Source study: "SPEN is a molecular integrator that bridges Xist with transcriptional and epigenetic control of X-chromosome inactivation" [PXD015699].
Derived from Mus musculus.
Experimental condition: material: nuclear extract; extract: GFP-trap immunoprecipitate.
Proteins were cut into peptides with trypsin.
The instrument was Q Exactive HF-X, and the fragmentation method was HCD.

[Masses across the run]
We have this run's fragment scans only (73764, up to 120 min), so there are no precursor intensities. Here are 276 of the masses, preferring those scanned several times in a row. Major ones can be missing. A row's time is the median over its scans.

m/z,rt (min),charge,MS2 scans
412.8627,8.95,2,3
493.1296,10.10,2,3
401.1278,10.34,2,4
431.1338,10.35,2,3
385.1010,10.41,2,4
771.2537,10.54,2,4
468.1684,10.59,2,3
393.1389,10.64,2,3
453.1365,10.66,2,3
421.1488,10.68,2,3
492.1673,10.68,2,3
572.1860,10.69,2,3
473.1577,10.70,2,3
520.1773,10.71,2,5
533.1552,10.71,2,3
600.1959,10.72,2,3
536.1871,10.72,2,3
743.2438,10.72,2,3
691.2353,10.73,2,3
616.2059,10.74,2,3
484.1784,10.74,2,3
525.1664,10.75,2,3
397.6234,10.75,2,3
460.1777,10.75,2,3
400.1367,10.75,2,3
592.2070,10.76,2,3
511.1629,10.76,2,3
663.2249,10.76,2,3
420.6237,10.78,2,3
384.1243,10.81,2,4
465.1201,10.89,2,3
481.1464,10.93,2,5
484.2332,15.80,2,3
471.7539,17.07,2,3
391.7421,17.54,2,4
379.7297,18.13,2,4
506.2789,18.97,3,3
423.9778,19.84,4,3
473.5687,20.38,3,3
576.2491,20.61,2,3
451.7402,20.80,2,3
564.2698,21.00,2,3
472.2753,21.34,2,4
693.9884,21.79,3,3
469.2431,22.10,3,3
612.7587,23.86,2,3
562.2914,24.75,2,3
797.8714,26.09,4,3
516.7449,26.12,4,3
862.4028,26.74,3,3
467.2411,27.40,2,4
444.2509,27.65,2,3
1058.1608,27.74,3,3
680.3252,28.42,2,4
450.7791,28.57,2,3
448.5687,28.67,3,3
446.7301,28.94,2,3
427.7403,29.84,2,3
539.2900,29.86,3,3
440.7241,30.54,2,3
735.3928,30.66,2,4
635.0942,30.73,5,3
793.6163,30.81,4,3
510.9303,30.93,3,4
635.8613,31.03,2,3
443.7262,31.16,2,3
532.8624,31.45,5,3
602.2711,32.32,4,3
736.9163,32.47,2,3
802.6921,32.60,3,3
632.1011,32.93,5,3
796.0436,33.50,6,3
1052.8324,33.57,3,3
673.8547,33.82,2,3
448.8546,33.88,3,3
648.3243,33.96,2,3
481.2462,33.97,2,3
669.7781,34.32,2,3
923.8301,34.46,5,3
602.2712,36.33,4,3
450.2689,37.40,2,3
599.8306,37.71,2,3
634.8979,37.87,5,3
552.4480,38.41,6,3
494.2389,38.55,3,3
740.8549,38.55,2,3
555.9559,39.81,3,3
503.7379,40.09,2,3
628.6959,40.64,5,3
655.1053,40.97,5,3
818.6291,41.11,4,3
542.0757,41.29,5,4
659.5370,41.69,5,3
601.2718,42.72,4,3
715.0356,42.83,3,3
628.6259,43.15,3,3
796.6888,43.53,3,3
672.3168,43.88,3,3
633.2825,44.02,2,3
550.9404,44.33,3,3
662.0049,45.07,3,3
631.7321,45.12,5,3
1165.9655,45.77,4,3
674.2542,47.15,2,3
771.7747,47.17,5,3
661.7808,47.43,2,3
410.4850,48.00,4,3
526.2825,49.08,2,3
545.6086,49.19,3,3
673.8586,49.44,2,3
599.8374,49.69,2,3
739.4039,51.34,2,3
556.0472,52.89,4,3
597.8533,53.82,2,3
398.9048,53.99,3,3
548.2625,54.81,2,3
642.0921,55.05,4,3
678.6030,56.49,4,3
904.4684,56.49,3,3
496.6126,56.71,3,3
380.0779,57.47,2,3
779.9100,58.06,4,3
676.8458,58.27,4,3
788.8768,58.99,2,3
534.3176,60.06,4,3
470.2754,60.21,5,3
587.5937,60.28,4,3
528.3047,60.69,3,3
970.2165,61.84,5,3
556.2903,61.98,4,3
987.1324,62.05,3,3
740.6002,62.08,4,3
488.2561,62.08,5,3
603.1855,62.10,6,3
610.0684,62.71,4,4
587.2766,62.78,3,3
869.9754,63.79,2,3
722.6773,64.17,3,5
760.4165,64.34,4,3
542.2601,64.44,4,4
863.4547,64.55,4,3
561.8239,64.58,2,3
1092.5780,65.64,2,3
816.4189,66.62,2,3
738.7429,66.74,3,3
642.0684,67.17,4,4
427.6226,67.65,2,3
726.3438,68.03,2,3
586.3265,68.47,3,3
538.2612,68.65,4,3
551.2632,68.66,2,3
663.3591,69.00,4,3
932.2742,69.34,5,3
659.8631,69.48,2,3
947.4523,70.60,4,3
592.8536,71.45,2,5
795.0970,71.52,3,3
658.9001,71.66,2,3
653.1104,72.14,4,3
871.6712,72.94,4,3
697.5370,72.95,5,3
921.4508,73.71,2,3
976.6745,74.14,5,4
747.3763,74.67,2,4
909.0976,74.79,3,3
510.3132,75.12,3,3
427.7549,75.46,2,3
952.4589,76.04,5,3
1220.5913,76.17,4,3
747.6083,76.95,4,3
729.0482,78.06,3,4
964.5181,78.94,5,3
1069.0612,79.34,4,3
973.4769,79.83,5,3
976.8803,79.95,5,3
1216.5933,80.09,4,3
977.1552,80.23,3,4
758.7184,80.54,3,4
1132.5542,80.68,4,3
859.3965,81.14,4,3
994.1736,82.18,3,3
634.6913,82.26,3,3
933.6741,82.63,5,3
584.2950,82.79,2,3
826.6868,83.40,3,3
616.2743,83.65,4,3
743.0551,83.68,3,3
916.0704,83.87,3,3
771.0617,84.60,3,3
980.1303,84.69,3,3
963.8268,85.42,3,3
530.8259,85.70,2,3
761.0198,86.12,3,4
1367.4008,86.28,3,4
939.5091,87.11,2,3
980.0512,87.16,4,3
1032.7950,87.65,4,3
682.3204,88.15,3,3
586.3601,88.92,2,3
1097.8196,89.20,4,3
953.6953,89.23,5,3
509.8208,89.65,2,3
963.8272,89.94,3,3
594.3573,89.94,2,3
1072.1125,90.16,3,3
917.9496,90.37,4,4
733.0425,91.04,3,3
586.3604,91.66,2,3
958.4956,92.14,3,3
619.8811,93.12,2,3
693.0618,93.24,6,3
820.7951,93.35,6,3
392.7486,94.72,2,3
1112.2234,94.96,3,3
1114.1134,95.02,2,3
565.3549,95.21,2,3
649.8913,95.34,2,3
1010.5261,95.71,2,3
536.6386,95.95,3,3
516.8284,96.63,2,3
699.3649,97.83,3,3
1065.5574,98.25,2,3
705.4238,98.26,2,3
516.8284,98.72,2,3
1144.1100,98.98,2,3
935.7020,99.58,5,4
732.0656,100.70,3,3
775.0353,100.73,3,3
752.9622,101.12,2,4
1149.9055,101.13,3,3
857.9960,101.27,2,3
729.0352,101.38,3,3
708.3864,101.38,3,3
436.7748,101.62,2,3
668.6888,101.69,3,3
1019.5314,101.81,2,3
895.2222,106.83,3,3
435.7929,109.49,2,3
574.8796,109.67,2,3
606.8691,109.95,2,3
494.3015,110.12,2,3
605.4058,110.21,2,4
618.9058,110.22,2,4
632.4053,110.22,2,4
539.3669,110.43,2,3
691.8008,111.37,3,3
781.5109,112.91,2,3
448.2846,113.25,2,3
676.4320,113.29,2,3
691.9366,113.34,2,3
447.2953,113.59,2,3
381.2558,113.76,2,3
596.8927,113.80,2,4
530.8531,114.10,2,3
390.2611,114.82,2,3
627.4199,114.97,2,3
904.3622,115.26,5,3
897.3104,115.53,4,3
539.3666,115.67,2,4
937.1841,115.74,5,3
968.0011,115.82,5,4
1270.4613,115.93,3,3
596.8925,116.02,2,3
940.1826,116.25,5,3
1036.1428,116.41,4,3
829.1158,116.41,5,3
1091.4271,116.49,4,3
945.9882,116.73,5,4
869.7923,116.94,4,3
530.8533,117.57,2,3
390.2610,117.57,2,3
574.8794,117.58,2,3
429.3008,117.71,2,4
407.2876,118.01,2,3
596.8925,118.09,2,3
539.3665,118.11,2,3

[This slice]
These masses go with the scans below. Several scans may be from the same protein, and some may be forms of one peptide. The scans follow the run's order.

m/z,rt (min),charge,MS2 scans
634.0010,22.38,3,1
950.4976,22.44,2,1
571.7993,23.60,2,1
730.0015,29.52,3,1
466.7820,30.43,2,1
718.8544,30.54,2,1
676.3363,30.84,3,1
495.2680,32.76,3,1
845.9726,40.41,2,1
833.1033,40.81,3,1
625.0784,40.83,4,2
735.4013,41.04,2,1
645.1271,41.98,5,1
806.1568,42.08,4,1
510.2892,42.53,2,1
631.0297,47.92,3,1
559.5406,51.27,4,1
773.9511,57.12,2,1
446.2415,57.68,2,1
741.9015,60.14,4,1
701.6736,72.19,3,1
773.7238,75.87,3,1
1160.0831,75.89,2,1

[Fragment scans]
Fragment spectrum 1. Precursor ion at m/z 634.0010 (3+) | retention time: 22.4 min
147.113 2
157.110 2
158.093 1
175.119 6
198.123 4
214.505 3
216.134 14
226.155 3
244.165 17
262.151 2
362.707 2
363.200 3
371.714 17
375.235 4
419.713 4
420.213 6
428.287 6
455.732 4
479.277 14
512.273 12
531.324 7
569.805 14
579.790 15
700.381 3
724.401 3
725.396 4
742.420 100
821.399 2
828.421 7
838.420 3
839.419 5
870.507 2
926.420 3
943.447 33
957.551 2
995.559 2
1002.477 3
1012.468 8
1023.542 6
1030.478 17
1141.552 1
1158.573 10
Interpreted peaks: y1 +R (175.119) | y2 +S (262.151) | y3 +L (375.235) | y5 +GV (531.324) | y7 +PN (742.420) | y7^2 (371.714) | y8 +K (870.507) | y9 +S (957.551) | y9^2 (479.277) | b7 (828.421) | b8 +D (943.447) | b9 +S (1030.478) | b10 +K (1158.573) | b10^2 (579.790) | y1-H2O (157.110) | y1-NH3 (158.093) | y7-NH3 (725.396) | y7-H2O^2 (362.707) | y7-NH3^2 (363.200) | b8-NH3 (926.420) | b9-H2O (1012.468) | b10-NH3 (1141.552) | a9 (1002.477) | internal SK-H2O (198.123) | internal SK (216.134) | internal KP (226.155)
Call: RKGEVEEDSKPNGVLSR
Est. probability: 99%
Source protein: Probable JmjC domain-containing histone demethylation protein 2C (Jmjd1c, Q69ZK6)

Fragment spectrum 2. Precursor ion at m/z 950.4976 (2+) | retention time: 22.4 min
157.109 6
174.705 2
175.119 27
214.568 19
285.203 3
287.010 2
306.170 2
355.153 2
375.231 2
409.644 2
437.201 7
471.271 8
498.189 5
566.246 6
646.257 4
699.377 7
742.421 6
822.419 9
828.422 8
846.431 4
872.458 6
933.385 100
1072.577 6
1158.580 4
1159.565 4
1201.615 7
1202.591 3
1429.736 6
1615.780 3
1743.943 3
The same neutral mass as scan 1, in a different charge state and at about the same time. Shared peaks include that scan's b7, b10, y1, y3 and y7.
Interpreted peaks: y1 +R (175.119) | y3 +LS (375.231) | y7 (742.421) | y10 +DSK (1072.577) | y11 +E (1201.615) | y13 +VE (1429.736) | y15 +GE (1615.780) | y16^2 +K (872.458) | b2 +RK (285.203) | b4 +GE (471.271) | b6 +VE (699.377) | b7 +E (828.422) | b10 +DSK (1158.580) | y1-H2O (157.109)
Call: RKGEVEEDSKPNGVLSR
Est. probability: 99%
Source protein: Probable JmjC domain-containing histone demethylation protein 2C (Jmjd1c, Q69ZK6)

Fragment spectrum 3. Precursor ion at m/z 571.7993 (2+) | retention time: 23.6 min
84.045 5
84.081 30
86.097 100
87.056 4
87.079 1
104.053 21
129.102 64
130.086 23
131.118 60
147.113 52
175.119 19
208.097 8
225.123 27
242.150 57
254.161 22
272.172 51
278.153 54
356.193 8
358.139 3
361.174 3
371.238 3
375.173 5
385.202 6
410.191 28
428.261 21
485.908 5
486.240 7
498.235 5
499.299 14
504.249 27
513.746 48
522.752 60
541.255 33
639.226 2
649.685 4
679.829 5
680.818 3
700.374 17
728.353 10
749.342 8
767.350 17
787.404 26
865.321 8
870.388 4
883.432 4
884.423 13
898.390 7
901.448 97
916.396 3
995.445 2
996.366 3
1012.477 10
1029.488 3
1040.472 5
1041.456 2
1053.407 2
Interpreted peaks: y1 +R (175.119) | y2 +P (272.172) | y3 +V (371.238) | y4 +G (428.261) | y5 +A (499.299) | y7 +NS (700.374) | y8 +S (787.404) | y9 +N (901.448) | b2 +LQ (242.150) | b3 +N (356.193) | y2-H2O (254.161) | y8-H2O^2 (385.202) | y9-H2O (883.432) | y9-NH3 (884.423) | y10-NH3 (1012.477) | b2-NH3 (225.123) | imm Q-NH3 (84.045) | imm L/I (86.097) | imm N (87.056)
Call: LQNSNSAGVPR
Est. probability: 99%
Source protein: Probable JmjC domain-containing histone demethylation protein 2C (Jmjd1c, Q69ZK6)

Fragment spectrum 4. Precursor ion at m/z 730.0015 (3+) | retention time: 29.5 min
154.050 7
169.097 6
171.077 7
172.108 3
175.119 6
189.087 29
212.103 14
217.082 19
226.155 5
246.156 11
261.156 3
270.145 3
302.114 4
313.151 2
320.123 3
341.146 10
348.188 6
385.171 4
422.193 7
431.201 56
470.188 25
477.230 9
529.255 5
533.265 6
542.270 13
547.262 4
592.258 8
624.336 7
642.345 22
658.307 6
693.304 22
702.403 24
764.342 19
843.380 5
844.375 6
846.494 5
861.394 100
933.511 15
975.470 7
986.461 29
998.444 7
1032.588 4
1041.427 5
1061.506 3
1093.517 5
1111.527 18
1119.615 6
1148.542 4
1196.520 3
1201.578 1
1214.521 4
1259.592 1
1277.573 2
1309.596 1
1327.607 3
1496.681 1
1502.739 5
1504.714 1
Interpreted peaks: y2 +NK (261.156) | y3 +S (348.188) | y4 +E (477.230) | y5 +D (592.258) | y6 +T (693.304) | y7 +A (764.342) | y8 +P (861.394) | y8^2 (431.201) | y10 +SL (1061.506) | y11 +S (1148.542) | y14 +PKE (1502.739) | y18^2 (986.461) | b2 +SE (217.082) | b11 (1214.521) | b12 +L (1327.607) | y8-H2O (843.380) | y8-NH3 (844.375) | y8-H2O^2 (422.193) | b12-H2O (1309.596) | a2 (189.087) | internal PA (169.097) | internal PN (212.103) | internal PK (226.155) | internal PAT (270.145) | internal EPN (341.146) | internal PATD (385.171) | internal EPNE (470.188) | internal PKESSL (642.345)
Call: SEPNEEPKESSLPATDESNK
Est. probability: 99%
Source protein: Probable JmjC domain-containing histone demethylation protein 2C (Jmjd1c, Q69ZK6)

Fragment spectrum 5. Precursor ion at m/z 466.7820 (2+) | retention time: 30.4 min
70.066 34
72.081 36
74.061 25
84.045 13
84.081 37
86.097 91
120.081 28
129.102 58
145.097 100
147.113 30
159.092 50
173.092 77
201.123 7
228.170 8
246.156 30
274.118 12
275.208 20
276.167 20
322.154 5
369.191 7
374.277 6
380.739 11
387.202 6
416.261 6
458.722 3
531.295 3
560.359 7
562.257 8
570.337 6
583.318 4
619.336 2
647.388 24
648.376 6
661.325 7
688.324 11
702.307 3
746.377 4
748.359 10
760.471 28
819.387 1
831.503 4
Interpreted peaks: y1 +K (147.113) | y2 +K (275.208) | y3 +V (374.277) | y4 +W (560.359) | y5 +S (647.388) | y6 +L (760.471) | y6^2 (380.739) | y7 +A (831.503) | y7^2 (416.261) | b2 +TA (173.092) | y1-H2O (129.102) | a1 (74.061) | a2 (145.097) | internal LS (201.123) | internal VK (228.170) | internal SW (274.118) | internal LSW-H2O (369.191) | internal LSW (387.202) | imm V (72.081) | imm K-NH3 (84.081) | imm L/I (86.097) | imm W (159.092)
Call: TALSWVKK
Est. probability: 99%
Source protein: Probable JmjC domain-containing histone demethylation protein 2C (Jmjd1c, Q69ZK6)

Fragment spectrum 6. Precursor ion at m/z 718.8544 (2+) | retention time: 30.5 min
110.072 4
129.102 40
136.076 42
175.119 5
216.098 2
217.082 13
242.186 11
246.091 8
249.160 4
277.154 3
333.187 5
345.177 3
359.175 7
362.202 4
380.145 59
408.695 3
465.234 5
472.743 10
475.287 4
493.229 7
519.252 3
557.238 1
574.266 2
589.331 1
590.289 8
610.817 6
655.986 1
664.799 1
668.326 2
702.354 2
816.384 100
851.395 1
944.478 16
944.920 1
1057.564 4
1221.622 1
Interpreted peaks: y1 +R (175.119) | y3 +TG (333.187) | y5 +GE (519.252) | y6 +A (590.289) | y8 +PE (816.384) | y8^2 (408.695) | y9 +K (944.478) | y9^2 (472.743) | y10 +L (1057.564) | y11^2 +Y (610.817) | y12^2 +D (668.326) | b2 +TD (217.082) | b3 +Y (380.145) | b4 +L (493.229) | a4 (465.234) | internal LK (242.186) | internal YL-CO (249.160) | internal YL (277.154) | imm Y (136.076)
Call: TDYLKPEAGETGR
Est. probability: 99%
Source protein: Probable JmjC domain-containing histone demethylation protein 2C (Jmjd1c, Q69ZK6)

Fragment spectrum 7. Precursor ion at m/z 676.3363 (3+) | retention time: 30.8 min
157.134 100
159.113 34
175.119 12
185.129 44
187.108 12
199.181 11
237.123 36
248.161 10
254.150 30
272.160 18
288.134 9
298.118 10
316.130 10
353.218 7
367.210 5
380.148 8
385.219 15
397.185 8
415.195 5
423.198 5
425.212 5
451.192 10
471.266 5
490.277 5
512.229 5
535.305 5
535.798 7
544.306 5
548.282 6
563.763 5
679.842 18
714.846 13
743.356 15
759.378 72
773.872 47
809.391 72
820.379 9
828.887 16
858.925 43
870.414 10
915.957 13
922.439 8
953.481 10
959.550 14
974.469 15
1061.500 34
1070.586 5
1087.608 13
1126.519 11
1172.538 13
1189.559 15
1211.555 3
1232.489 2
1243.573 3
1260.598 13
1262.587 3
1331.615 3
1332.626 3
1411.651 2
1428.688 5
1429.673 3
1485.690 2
Interpreted peaks: y2 +TK (248.161) | y3 +H (385.219) | y4 +Y (548.282) | y6 +PN (759.378) | y8 +SQ (974.469) | y9 +S (1061.500) | y10 +Q (1189.559) | y11 +A (1260.598) | y13 +PA (1428.688) | y13^2 (714.846) | y14^2 +G (743.356) | y16^2 +GN (828.887) | b2 +AI (185.129) | b3 +S (272.160) | y3-H2O (367.210) | y7-NH3 (870.414) | y10-NH3 (1172.538) | y11-NH3 (1243.573) | y13-NH3 (1411.651) | y16-NH3^2 (820.379) | b3-H2O (254.150) | b4-H2O (353.218) | a2 (157.134) | internal SV-CO (159.113) | internal SV (187.108)
Call: AISVGNGPAAQSSQPNYHTK
Est. probability: 99%
Source protein: Probable JmjC domain-containing histone demethylation protein 2C (Jmjd1c, Q69ZK6)

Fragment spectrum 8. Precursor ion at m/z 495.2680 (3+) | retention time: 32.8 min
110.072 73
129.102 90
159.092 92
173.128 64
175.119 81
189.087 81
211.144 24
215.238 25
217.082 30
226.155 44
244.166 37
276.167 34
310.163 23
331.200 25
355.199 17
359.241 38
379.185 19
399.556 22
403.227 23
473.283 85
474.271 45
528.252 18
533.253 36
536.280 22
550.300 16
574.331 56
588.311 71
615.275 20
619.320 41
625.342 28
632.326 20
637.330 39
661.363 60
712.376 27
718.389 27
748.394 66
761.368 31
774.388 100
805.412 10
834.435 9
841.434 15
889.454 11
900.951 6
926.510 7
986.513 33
Interpreted peaks: y1 +R (175.119) | y3 +AL (359.241) | y4 +N (473.283) | y5 +T (574.331) | y6 +S (661.363) | y7 +S (748.394) | b5 (536.280) | b6 +T (637.330) | b6-H2O (619.320) | b6-H2O^2 (310.163) | b7-H2O (718.389) | internal PTHLT (550.300) | imm H (110.072)
Call: SPTHLTVSSTNALR
Est. probability: 99%
Source protein: Probable JmjC domain-containing histone demethylation protein 2C (Jmjd1c, Q69ZK6)

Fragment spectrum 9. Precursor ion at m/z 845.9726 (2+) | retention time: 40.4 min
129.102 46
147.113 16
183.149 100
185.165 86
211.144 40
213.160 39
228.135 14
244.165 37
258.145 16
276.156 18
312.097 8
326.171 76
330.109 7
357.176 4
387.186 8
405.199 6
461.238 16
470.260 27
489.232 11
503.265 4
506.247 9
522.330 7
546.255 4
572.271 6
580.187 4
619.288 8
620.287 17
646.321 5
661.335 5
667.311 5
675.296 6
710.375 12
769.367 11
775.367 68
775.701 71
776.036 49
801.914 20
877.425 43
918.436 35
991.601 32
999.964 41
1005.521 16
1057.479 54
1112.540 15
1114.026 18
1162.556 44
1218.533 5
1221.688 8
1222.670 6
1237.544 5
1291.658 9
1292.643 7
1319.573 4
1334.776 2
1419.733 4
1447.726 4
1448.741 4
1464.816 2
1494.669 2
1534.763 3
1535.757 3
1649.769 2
Interpreted peaks: y1 +K (147.113) | y2 +P (244.165) | y4 +PE (470.260) | y9 (991.601) | y12 +SQK (1334.776) | b2 +VQ (228.135) | b3 +E (357.176) | b5 +SQ (572.271) | b11 (1221.688) | y1-H2O (129.102) | b8-NH3 (877.425)
Call: VQESQKPPTLIPEPK
Est. probability: 99%
Source protein: Probable JmjC domain-containing histone demethylation protein 2C (Jmjd1c, Q69ZK6)
Likely also present: LVPLDYGEDDKNATKGTVNTEEK, 3+, precursor 846.08. Ions: b2 (213.160) | y2 (276.156) | y3 (405.199) | y4 (506.247) | y5 (620.287) | y9 (1005.521) | y12 (1291.658)

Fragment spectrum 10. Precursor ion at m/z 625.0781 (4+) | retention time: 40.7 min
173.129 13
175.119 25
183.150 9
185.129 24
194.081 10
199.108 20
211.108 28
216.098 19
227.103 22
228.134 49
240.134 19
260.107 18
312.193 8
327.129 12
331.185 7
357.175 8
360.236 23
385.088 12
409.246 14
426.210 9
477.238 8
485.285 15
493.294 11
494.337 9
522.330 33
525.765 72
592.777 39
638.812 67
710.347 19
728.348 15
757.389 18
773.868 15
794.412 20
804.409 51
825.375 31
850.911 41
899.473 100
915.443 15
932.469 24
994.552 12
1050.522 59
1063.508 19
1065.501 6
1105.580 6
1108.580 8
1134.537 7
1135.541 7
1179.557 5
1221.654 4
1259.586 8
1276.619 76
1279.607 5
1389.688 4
Compared with scan 9, the neutral mass is about 806.35 Da heavier. The peaks in common include scan 9's b2 and b3. Shifted by that mass: that scan's y2 to 1050.522 (y9 here), y4 to 1276.619 (y11 here).
Interpreted peaks: y6 (710.347) | y7 +D (825.375) | y8^2 +K (477.238) | y9 +P (1050.522) | y9^2 (525.765) | y10 +E (1179.557) | y11 +P (1276.619) | y11^2 (638.812) | y11^3 (426.210) | y12 +I (1389.688) | y16^2 (899.473) | y20^3 (757.389) | b2 +VQ (228.134) | b3 +E (357.175) | y11-NH3 (1259.586) | b2-NH3 (211.108) | internal PT (199.108) | internal SQ (216.098) | internal PE (227.103) | internal PTL (312.193) | internal PPTL (409.246) | internal PPTLI (522.330)
Call: VQESQKPPTLIPEPKDSQSNFK
Est. probability: 90%
Source protein: Probable JmjC domain-containing histone demethylation protein 2C (Jmjd1c, Q69ZK6)

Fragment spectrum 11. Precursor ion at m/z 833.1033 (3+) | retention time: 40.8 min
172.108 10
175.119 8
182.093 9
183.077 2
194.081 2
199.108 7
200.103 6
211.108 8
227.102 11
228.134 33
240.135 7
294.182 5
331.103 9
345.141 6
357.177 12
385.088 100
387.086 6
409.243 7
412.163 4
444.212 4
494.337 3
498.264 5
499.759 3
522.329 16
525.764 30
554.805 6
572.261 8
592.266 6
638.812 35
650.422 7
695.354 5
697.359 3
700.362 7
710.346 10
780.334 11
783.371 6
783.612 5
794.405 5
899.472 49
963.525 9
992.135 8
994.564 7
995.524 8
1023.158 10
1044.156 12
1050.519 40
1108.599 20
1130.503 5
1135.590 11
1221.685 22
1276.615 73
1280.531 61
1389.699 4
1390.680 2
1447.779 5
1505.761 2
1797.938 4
The same neutral mass as scan 10, at another charge and at about the same time. Shared peaks include scan 10's b3, y6, y9, y9^2, y11, y11^2, y12 and y16^2.
Interpreted peaks: y2 +FK (294.182) | y6 (710.346) | y9 +PKD (1050.519) | y9^2 (525.764) | y11 +PE (1276.615) | y11^2 (638.812) | y12 +I (1389.699) | y12^2 (695.354) | y16 (1797.938) | y16^2 (899.472) | y17^2 +K (963.525) | y20^2 +ESQ (1135.590) | b2 +VQ (228.134) | b3 +E (357.177) | b4 +S (444.212) | b5 +Q (572.261) | b6 +K (700.362) | b9 +PPT (995.524) | b9^2 (498.264) | b10 +L (1108.599) | b10^2 (554.805) | b11 +I (1221.685) | b13 +PE (1447.779) | b2-NH3 (211.108) | internal PT (199.108) | internal PE (227.102) | internal QES (345.141) | internal PPTL (409.243) | internal PPTLI (522.329)
Call: VQESQKPPTLIPEPKDSQSNFK
Est. probability: 99%
Source protein: Probable JmjC domain-containing histone demethylation protein 2C (Jmjd1c, Q69ZK6)

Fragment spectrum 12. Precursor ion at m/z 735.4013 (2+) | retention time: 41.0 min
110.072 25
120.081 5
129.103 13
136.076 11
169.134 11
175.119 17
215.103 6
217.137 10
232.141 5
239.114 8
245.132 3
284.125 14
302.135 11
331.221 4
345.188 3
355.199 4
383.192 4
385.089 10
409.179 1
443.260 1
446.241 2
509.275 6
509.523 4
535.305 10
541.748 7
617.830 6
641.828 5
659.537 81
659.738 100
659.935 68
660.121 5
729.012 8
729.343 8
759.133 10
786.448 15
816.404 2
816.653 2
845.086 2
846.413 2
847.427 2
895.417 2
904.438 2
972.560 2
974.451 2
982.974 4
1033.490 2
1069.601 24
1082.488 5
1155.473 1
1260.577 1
Interpreted peaks: y1 +R (175.119) | y7 (786.448) | y8^2 +V (443.260) | y10 +PS (1069.601) | y10^2 (535.305) | b2 +VD (215.103) | b3 +S (302.135) | b3-H2O (284.125) | b4-H2O (383.192)
Call: VDSVPSVPLASKDR
Est. probability: 99%
Source protein: Probable JmjC domain-containing histone demethylation protein 2C (Jmjd1c, Q69ZK6)

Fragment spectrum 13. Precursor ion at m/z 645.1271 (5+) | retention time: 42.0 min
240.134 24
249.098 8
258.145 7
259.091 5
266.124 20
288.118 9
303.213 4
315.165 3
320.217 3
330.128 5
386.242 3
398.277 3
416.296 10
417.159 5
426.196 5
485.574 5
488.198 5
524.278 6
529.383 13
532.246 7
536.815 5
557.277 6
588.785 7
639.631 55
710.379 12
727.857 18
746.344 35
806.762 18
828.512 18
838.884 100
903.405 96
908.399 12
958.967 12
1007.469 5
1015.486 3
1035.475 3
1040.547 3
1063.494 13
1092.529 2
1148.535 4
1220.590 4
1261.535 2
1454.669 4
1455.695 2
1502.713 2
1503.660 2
Interpreted peaks: y4 (524.278) | y6 +SV (710.379) | y10 (1092.529) | y11 +Q (1220.590) | y13^2 +PH (727.857) | y13^3 (485.574) | y17^2 (958.967) | b2 +HQ (266.124) | b8 (908.399) | b9 +V (1007.469) | b2-NH3 (249.098)
Call: HQPESESLVGKIPDHLPHQSASHSVTTFR
Est. probability: 90%
Source protein: Probable JmjC domain-containing histone demethylation protein 2C (Jmjd1c, Q69ZK6)

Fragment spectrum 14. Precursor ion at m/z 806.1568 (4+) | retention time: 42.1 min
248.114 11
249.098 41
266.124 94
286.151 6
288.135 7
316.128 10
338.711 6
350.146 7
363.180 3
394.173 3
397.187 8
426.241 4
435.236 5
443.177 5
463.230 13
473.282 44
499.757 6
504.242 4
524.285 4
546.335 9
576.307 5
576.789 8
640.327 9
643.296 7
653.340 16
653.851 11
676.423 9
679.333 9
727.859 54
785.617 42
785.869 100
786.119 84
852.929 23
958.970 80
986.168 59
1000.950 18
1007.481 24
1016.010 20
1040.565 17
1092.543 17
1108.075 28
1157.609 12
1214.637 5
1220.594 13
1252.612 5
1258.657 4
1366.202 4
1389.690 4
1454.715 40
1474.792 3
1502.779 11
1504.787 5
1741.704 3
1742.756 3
The same neutral mass as scan 13, at another charge and at about the same time. The peaks in common include scan 13's b2, b9, y4, y10, y11, y13^2 and y17^2.
Interpreted peaks: y4 (524.285) | y10 (1092.543) | y11 +Q (1220.594) | y12^2 +H (679.333) | y13 +P (1454.715) | y13^2 (727.859) | y15^2 +HL (852.929) | y17^2 +PD (958.970) | y20^2 +GKI (1108.075) | y21^2 +V (1157.609) | y27^3 (986.168) | b2 +HQ (266.124) | b3 +P (363.180) | b9 (1007.481) | b9^2 (504.242) | b12^2 +GKI (653.340) | b2-H2O (248.114) | b2-NH3 (249.098) | internal PDH (350.146) | internal PESE (443.177) | internal IPDH (463.230) | internal PESESL (643.296)
Call: HQPESESLVGKIPDHLPHQSASHSVTTFR
Est. probability: 90%
Source protein: Probable JmjC domain-containing histone demethylation protein 2C (Jmjd1c, Q69ZK6)

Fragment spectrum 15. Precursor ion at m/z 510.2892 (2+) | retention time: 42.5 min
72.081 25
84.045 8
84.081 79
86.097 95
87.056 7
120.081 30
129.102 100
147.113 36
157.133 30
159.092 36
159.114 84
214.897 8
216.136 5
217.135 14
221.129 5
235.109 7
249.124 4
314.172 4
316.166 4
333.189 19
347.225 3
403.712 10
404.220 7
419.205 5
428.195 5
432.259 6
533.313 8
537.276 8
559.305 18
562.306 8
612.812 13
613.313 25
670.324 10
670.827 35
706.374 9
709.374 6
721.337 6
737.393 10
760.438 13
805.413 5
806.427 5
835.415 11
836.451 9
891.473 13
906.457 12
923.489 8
Interpreted peaks: y1 +K (147.113) | y2 +W (333.189) | y4 +SL (533.313) | y6 +NI (760.438) | y7 +M (891.473) | y1-H2O (129.102) | y2-NH3 (316.166) | imm K-NH3 (84.081) | imm L/I (86.097) | imm N (87.056) | imm W (159.092)
Call: KMNISLWK
Est. probability: 99%
Source protein: Probable JmjC domain-containing histone demethylation protein 2C (Jmjd1c, Q69ZK6)

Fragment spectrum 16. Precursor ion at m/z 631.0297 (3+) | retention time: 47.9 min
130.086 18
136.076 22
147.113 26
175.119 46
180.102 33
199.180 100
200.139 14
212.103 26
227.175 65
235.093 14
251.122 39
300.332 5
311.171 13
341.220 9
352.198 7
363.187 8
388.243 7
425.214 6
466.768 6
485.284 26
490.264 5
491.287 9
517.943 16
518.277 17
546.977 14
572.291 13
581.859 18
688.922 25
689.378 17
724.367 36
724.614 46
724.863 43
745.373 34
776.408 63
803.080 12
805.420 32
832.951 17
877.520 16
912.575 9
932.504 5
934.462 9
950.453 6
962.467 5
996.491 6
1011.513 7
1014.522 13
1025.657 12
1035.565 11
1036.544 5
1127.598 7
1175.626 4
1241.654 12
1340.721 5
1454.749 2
Interpreted peaks: y1 +K (147.113) | y3 +SE (363.187) | y4 +K (491.287) | y9 (1014.522) | y10 +L (1127.598) | y11 +N (1241.654) | y12 +V (1340.721) | y13 +N (1454.749) | y14^2 +P (776.408) | y14^3 (517.943) | y15^2 +L (832.951) | b2 +II (227.175) | y1-NH3 (130.086) | a2 (199.180) | internal PNV (311.171) | internal PNVN (425.214) | y14^3 isotope (518.277)
Call: IILPNVNLESAHVKSEK
Est. probability: 90%
Source protein: Probable JmjC domain-containing histone demethylation protein 2C (Jmjd1c, Q69ZK6)

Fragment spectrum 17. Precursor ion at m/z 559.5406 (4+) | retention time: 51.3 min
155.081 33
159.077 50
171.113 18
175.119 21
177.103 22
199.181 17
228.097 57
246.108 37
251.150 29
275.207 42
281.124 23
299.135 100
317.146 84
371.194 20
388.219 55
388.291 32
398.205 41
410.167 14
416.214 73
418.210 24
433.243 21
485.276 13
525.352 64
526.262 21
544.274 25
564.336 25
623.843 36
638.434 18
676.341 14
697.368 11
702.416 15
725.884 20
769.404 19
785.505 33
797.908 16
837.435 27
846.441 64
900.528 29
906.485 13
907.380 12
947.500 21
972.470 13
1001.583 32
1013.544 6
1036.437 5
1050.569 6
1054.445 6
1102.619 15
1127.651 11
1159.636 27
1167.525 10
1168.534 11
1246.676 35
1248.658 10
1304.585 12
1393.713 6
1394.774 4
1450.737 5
Interpreted peaks: y2 +KK (275.207) | y3 +L (388.291) | y4 +H (525.352) | y5 +I (638.434) | y6 +F (785.505) | y7 +D (900.528) | y8 +T (1001.583) | y9 +T (1102.619) | y10 +G (1159.636) | y11 +S (1246.676) | y11^2 (623.843) | y12^2 +F (697.368) | y13^2 +G (725.884) | y14^2 +S (769.404) | y15^2 +G (797.908) | y16^2 +P (846.441) | b2 +TG (159.077) | b3 +S (246.108) | b4 +A (317.146) | b5 +V (416.214) | b6 +Q (544.274) | y16-H2O^2 (837.435) | b3-H2O (228.097) | b4-H2O (299.135) | b5-H2O (398.205) | b6-H2O (526.262) | b20-NH3^2 (972.470) | a5 (388.219) | internal PG (155.081) | internal AV (171.113) | internal IH (251.150)
Call: TGSAVQPGSGFSGTTDFIHLKK
Est. probability: 99%
Source protein: Probable JmjC domain-containing histone demethylation protein 2C (Jmjd1c, Q69ZK6)

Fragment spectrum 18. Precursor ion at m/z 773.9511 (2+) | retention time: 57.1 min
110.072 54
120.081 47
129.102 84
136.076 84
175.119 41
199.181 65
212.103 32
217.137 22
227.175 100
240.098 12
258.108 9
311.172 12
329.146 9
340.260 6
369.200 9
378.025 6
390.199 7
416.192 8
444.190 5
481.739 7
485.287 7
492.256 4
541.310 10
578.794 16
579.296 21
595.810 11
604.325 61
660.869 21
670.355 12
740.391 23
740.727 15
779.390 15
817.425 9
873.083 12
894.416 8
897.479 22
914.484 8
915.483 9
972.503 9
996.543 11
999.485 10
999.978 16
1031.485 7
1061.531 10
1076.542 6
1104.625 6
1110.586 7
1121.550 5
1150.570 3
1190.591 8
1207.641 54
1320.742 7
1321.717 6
Compared with scan 16, this peptide measures about 344.18 Da lighter. Shared peaks include scan 16's b2. Moved by the same mass, divided by the ion's charge: scan 16's y9 to 670.355 (y6 here), y11 to 897.479 (y8 here), y12 to 996.543 (y9 here), y13 to 1110.586 (y10 here), y14^2 to 604.325 (y11^2 here).
Interpreted peaks: y5 (541.310) | y6 +E (670.355) | y8 +NL (897.479) | y9 +V (996.543) | y10 +N (1110.586) | y11 +P (1207.641) | y11^2 (604.325) | y12^2 +L (660.869) | b2 +II (227.175) | b3 +L (340.260) | y1-H2O (129.102) | y11-NH3^2 (595.810) | a2 (199.181) | internal PN (212.103) | internal PNV (311.172) | imm H (110.072)
Call: IILPNVNLESAHVK
Est. probability: 99%
Source protein: Probable JmjC domain-containing histone demethylation protein 2C (Jmjd1c, Q69ZK6)

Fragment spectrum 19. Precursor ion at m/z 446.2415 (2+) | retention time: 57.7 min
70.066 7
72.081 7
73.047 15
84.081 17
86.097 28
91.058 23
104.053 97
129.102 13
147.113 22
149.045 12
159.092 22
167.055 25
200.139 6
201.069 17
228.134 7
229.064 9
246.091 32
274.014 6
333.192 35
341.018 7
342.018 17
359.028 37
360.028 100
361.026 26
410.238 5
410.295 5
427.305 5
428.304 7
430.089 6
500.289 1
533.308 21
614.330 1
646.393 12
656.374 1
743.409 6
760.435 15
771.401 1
Relative to scan 15, the neutral mass is about 128.10 Da lighter. Shared peaks include that scan's y1, y2, y4 and y6.
Interpreted peaks: y1 +K (147.113) | y2 +W (333.192) | y4 +SL (533.308) | y5 +I (646.393) | y6 +N (760.435) | b2 +MN (246.091) | y1-H2O (129.102) | y6-NH3 (743.409) | b2-NH3 (229.064) | internal NI-CO (200.139) | internal NI (228.134) | internal ISLW (500.289) | imm K-NH3 (84.081) | imm L/I (86.097) | imm M (104.053) | imm W (159.092)
Call: MNISLWK
Est. probability: 99%
Source protein: Probable JmjC domain-containing histone demethylation protein 2C (Jmjd1c, Q69ZK6)

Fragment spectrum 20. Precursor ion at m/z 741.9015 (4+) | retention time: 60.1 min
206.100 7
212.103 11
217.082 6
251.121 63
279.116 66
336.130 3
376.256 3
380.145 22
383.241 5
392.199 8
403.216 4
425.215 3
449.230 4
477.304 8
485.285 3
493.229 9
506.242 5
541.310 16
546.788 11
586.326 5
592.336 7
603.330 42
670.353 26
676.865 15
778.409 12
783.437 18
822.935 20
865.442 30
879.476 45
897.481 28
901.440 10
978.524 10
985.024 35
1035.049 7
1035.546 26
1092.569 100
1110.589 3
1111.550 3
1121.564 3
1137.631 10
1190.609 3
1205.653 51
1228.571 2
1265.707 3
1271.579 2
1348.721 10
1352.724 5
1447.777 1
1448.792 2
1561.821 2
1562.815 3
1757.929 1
Relative to scan 18, this peptide measures about 1417.69 Da heavier. The peaks in common include that scan's y5, y6, y8 and y10.
Interpreted peaks: y3 +HVK (383.241) | y5 +SA (541.310) | y6 +E (670.353) | y7 +L (783.437) | y8 +N (897.481) | y10 +NV (1110.589) | y11^3 +P (403.216) | b2 +TD (217.082) | b3 +Y (380.145) | b4 +L (493.229) | b15^2 (822.935) | b16^2 +L (879.476) | b18^2 +PN (985.024) | y10-H2O^2 (546.788) | y11-NH3 (1190.609) | internal PN (212.103) | internal PNVN (425.215)
Call: TDYLKPEAGETGRIILPNVNLESAHVK
Est. probability: 90%
Source protein: Probable JmjC domain-containing histone demethylation protein 2C (Jmjd1c, Q69ZK6)
Likely also present: MFIGGLSWDTTKK, 2+, precursor 742.38. Ions: b2 (279.116) | y3 (376.256) | b3 (392.199) | y4 (477.304) | b5 (506.242) | y6 (778.409) | y7 (865.442) | y8 (978.524) | y9 (1035.546) | y10 (1092.569) | y11 (1205.653) | y12 (1352.724)

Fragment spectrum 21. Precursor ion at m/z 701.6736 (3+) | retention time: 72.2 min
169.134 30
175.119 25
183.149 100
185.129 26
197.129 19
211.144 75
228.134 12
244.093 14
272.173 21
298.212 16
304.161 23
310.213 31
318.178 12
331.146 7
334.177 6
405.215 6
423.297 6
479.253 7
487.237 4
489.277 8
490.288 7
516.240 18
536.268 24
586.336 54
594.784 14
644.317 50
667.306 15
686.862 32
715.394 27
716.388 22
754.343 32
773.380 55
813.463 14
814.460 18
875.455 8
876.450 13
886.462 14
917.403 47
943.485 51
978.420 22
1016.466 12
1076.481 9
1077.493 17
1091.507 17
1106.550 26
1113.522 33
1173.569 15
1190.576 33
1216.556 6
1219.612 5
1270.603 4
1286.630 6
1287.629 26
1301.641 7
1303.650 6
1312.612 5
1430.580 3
Interpreted peaks: y5 (479.253) | y6 +G (536.268) | y7 +M (667.306) | y8 +S (754.343) | y9 +Y (917.403) | y10 +V (1016.466) | y11 +P (1113.522)
Call: VGSTDAGIAFAPVYSMGTSSGK
Est. probability: 90%
Source protein: Probable JmjC domain-containing histone demethylation protein 2C (Jmjd1c, Q69ZK6)
Likely also present: LALYGLGSIPDER, 2+, precursor 702.38. Ions: y1 (175.119) | b2 (185.129) | b3 (298.212) | y2 (304.161) | y4 (516.240) | y7 (773.380) | y8 (886.462) | y9 (943.485) | y10 (1106.550)

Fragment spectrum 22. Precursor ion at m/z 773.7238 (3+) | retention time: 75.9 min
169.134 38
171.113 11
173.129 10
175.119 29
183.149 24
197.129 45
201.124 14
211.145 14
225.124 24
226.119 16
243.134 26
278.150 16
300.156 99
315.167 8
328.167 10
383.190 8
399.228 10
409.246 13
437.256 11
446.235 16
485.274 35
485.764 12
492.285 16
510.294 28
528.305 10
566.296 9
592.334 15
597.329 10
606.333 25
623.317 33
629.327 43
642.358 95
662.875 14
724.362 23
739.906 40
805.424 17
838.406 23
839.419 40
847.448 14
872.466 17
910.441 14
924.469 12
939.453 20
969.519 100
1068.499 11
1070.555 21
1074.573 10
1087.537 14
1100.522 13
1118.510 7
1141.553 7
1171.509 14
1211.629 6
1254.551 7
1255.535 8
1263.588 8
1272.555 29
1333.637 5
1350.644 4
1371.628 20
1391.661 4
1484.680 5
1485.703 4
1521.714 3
Interpreted peaks: y5 (446.235) | y7 +PV (642.358) | y9 +VM (872.466) | y10 +P (969.519) | y12^2 +LT (592.334) | y15^2 +PPT (739.906) | b13 (1350.644) | y4-NH3 (315.167) | b11-H2O (1118.510) | internal PVM (328.167) | internal SPPT (383.190) | internal PPTL (409.246) | internal PPTLT (510.294)
Call: ESSYSSLSPPTLTPVMPVNAGGK
Est. probability: 90%
Source protein: Probable JmjC domain-containing histone demethylation protein 2C (Jmjd1c, Q69ZK6)

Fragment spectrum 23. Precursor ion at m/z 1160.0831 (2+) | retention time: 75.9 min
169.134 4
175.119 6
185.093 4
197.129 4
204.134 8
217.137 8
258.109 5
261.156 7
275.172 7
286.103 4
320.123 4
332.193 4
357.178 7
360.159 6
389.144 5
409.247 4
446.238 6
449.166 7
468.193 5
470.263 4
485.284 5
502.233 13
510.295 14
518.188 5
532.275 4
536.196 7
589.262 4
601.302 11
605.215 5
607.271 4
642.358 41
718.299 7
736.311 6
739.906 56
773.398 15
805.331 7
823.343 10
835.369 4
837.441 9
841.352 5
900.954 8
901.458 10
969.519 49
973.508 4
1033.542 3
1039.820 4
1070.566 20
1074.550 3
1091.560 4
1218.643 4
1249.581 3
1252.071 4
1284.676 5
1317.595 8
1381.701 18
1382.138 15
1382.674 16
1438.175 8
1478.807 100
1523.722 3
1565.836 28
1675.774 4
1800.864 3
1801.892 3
Same neutral mass as scan 22, at another charge and at about the same time. Recurring here: that scan's y5, y7, y10 and y15^2.
Interpreted peaks: y2 +GK (204.134) | y3 +G (261.156) | y4 +A (332.193) | y5 +N (446.238) | y7 +PV (642.358) | y8 +M (773.398) | y10 +PV (969.519) | y11 +T (1070.566) | y15 (1478.807) | y15^2 (739.906) | y16 +S (1565.836) | b8 (841.352) | b3-H2O (286.103) | b4-H2O (449.166) | b5-H2O (536.196) | b7-H2O (736.311) | b8-H2O (823.343) | internal PV-CO (169.134) | internal SP (185.093) | internal PV (197.129) | internal PPTL (409.247) | internal PPTLT (510.295)
Call: ESSYSSLSPPTLTPVMPVNAGGK
Est. probability: 99%
Source protein: Probable JmjC domain-containing histone demethylation protein 2C (Jmjd1c, Q69ZK6)
Likely also present: MLDAAVIKMEGGTENDLRILEQEEEEEQAGK, 3+, precursor 1159.23. Ions: y3 (275.172) | b3 (360.159) | b5 (502.233) | y5 (532.275) | b6 (601.302) | b16 (1675.774)

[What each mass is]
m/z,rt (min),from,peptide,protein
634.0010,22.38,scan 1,RKGEVEEDSKPNGVLSR,Jmjd1c
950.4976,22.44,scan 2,RKGEVEEDSKPNGVLSR,Jmjd1c
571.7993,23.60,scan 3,LQNSNSAGVPR,Jmjd1c
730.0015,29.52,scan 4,SEPNEEPKESSLPATDESNK,Jmjd1c
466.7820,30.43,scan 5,TALSWVKK,Jmjd1c
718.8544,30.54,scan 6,TDYLKPEAGETGR,Jmjd1c
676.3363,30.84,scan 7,AISVGNGPAAQSSQPNYHTK,Jmjd1c
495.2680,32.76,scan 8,SPTHLTVSSTNALR,Jmjd1c
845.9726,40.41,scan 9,VQESQKPPTLIPEPK,Jmjd1c
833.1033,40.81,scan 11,VQESQKPPTLIPEPKDSQSNFK,Jmjd1c
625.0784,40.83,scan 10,VQESQKPPTLIPEPKDSQSNFK,Jmjd1c
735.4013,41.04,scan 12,VDSVPSVPLASKDR,Jmjd1c
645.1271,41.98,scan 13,HQPESESLVGKIPDHLPHQSASHSVTTFR,Jmjd1c
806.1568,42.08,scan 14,HQPESESLVGKIPDHLPHQSASHSVTTFR,Jmjd1c
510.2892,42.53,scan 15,KMNISLWK,Jmjd1c
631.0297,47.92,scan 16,IILPNVNLESAHVKSEK,Jmjd1c
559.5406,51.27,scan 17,TGSAVQPGSGFSGTTDFIHLKK,Jmjd1c
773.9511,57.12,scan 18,IILPNVNLESAHVK,Jmjd1c
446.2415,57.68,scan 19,MNISLWK,Jmjd1c
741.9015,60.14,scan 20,TDYLKPEAGETGRIILPNVNLESAHVK,Jmjd1c
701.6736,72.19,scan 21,VGSTDAGIAFAPVYSMGTSSGK,Jmjd1c
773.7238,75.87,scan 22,ESSYSSLSPPTLTPVMPVNAGGK,Jmjd1c
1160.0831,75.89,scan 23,ESSYSSLSPPTLTPVMPVNAGGK,Jmjd1c

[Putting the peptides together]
- Scans 1, 2, 3, 4, 5, 6, 7, 8, 9, 10, 11, 12, 13, 14, 15, 16, 17, 18, 19, 20, 21, 22 and 23: 19 peptides of Probable JmjC domain-containing histone demethylation protein 2C (Jmjd1c, Q69ZK6). These scans cover residues 963-991, 996-1009, 1032-1076, 1126-1139, 1151-1180, 1274-1295, 1341-1360, 1471-1487, 1497-1507, 1633-1640, 1889-1910, 1943-1962 and 2010-2017 of its 2350 residues.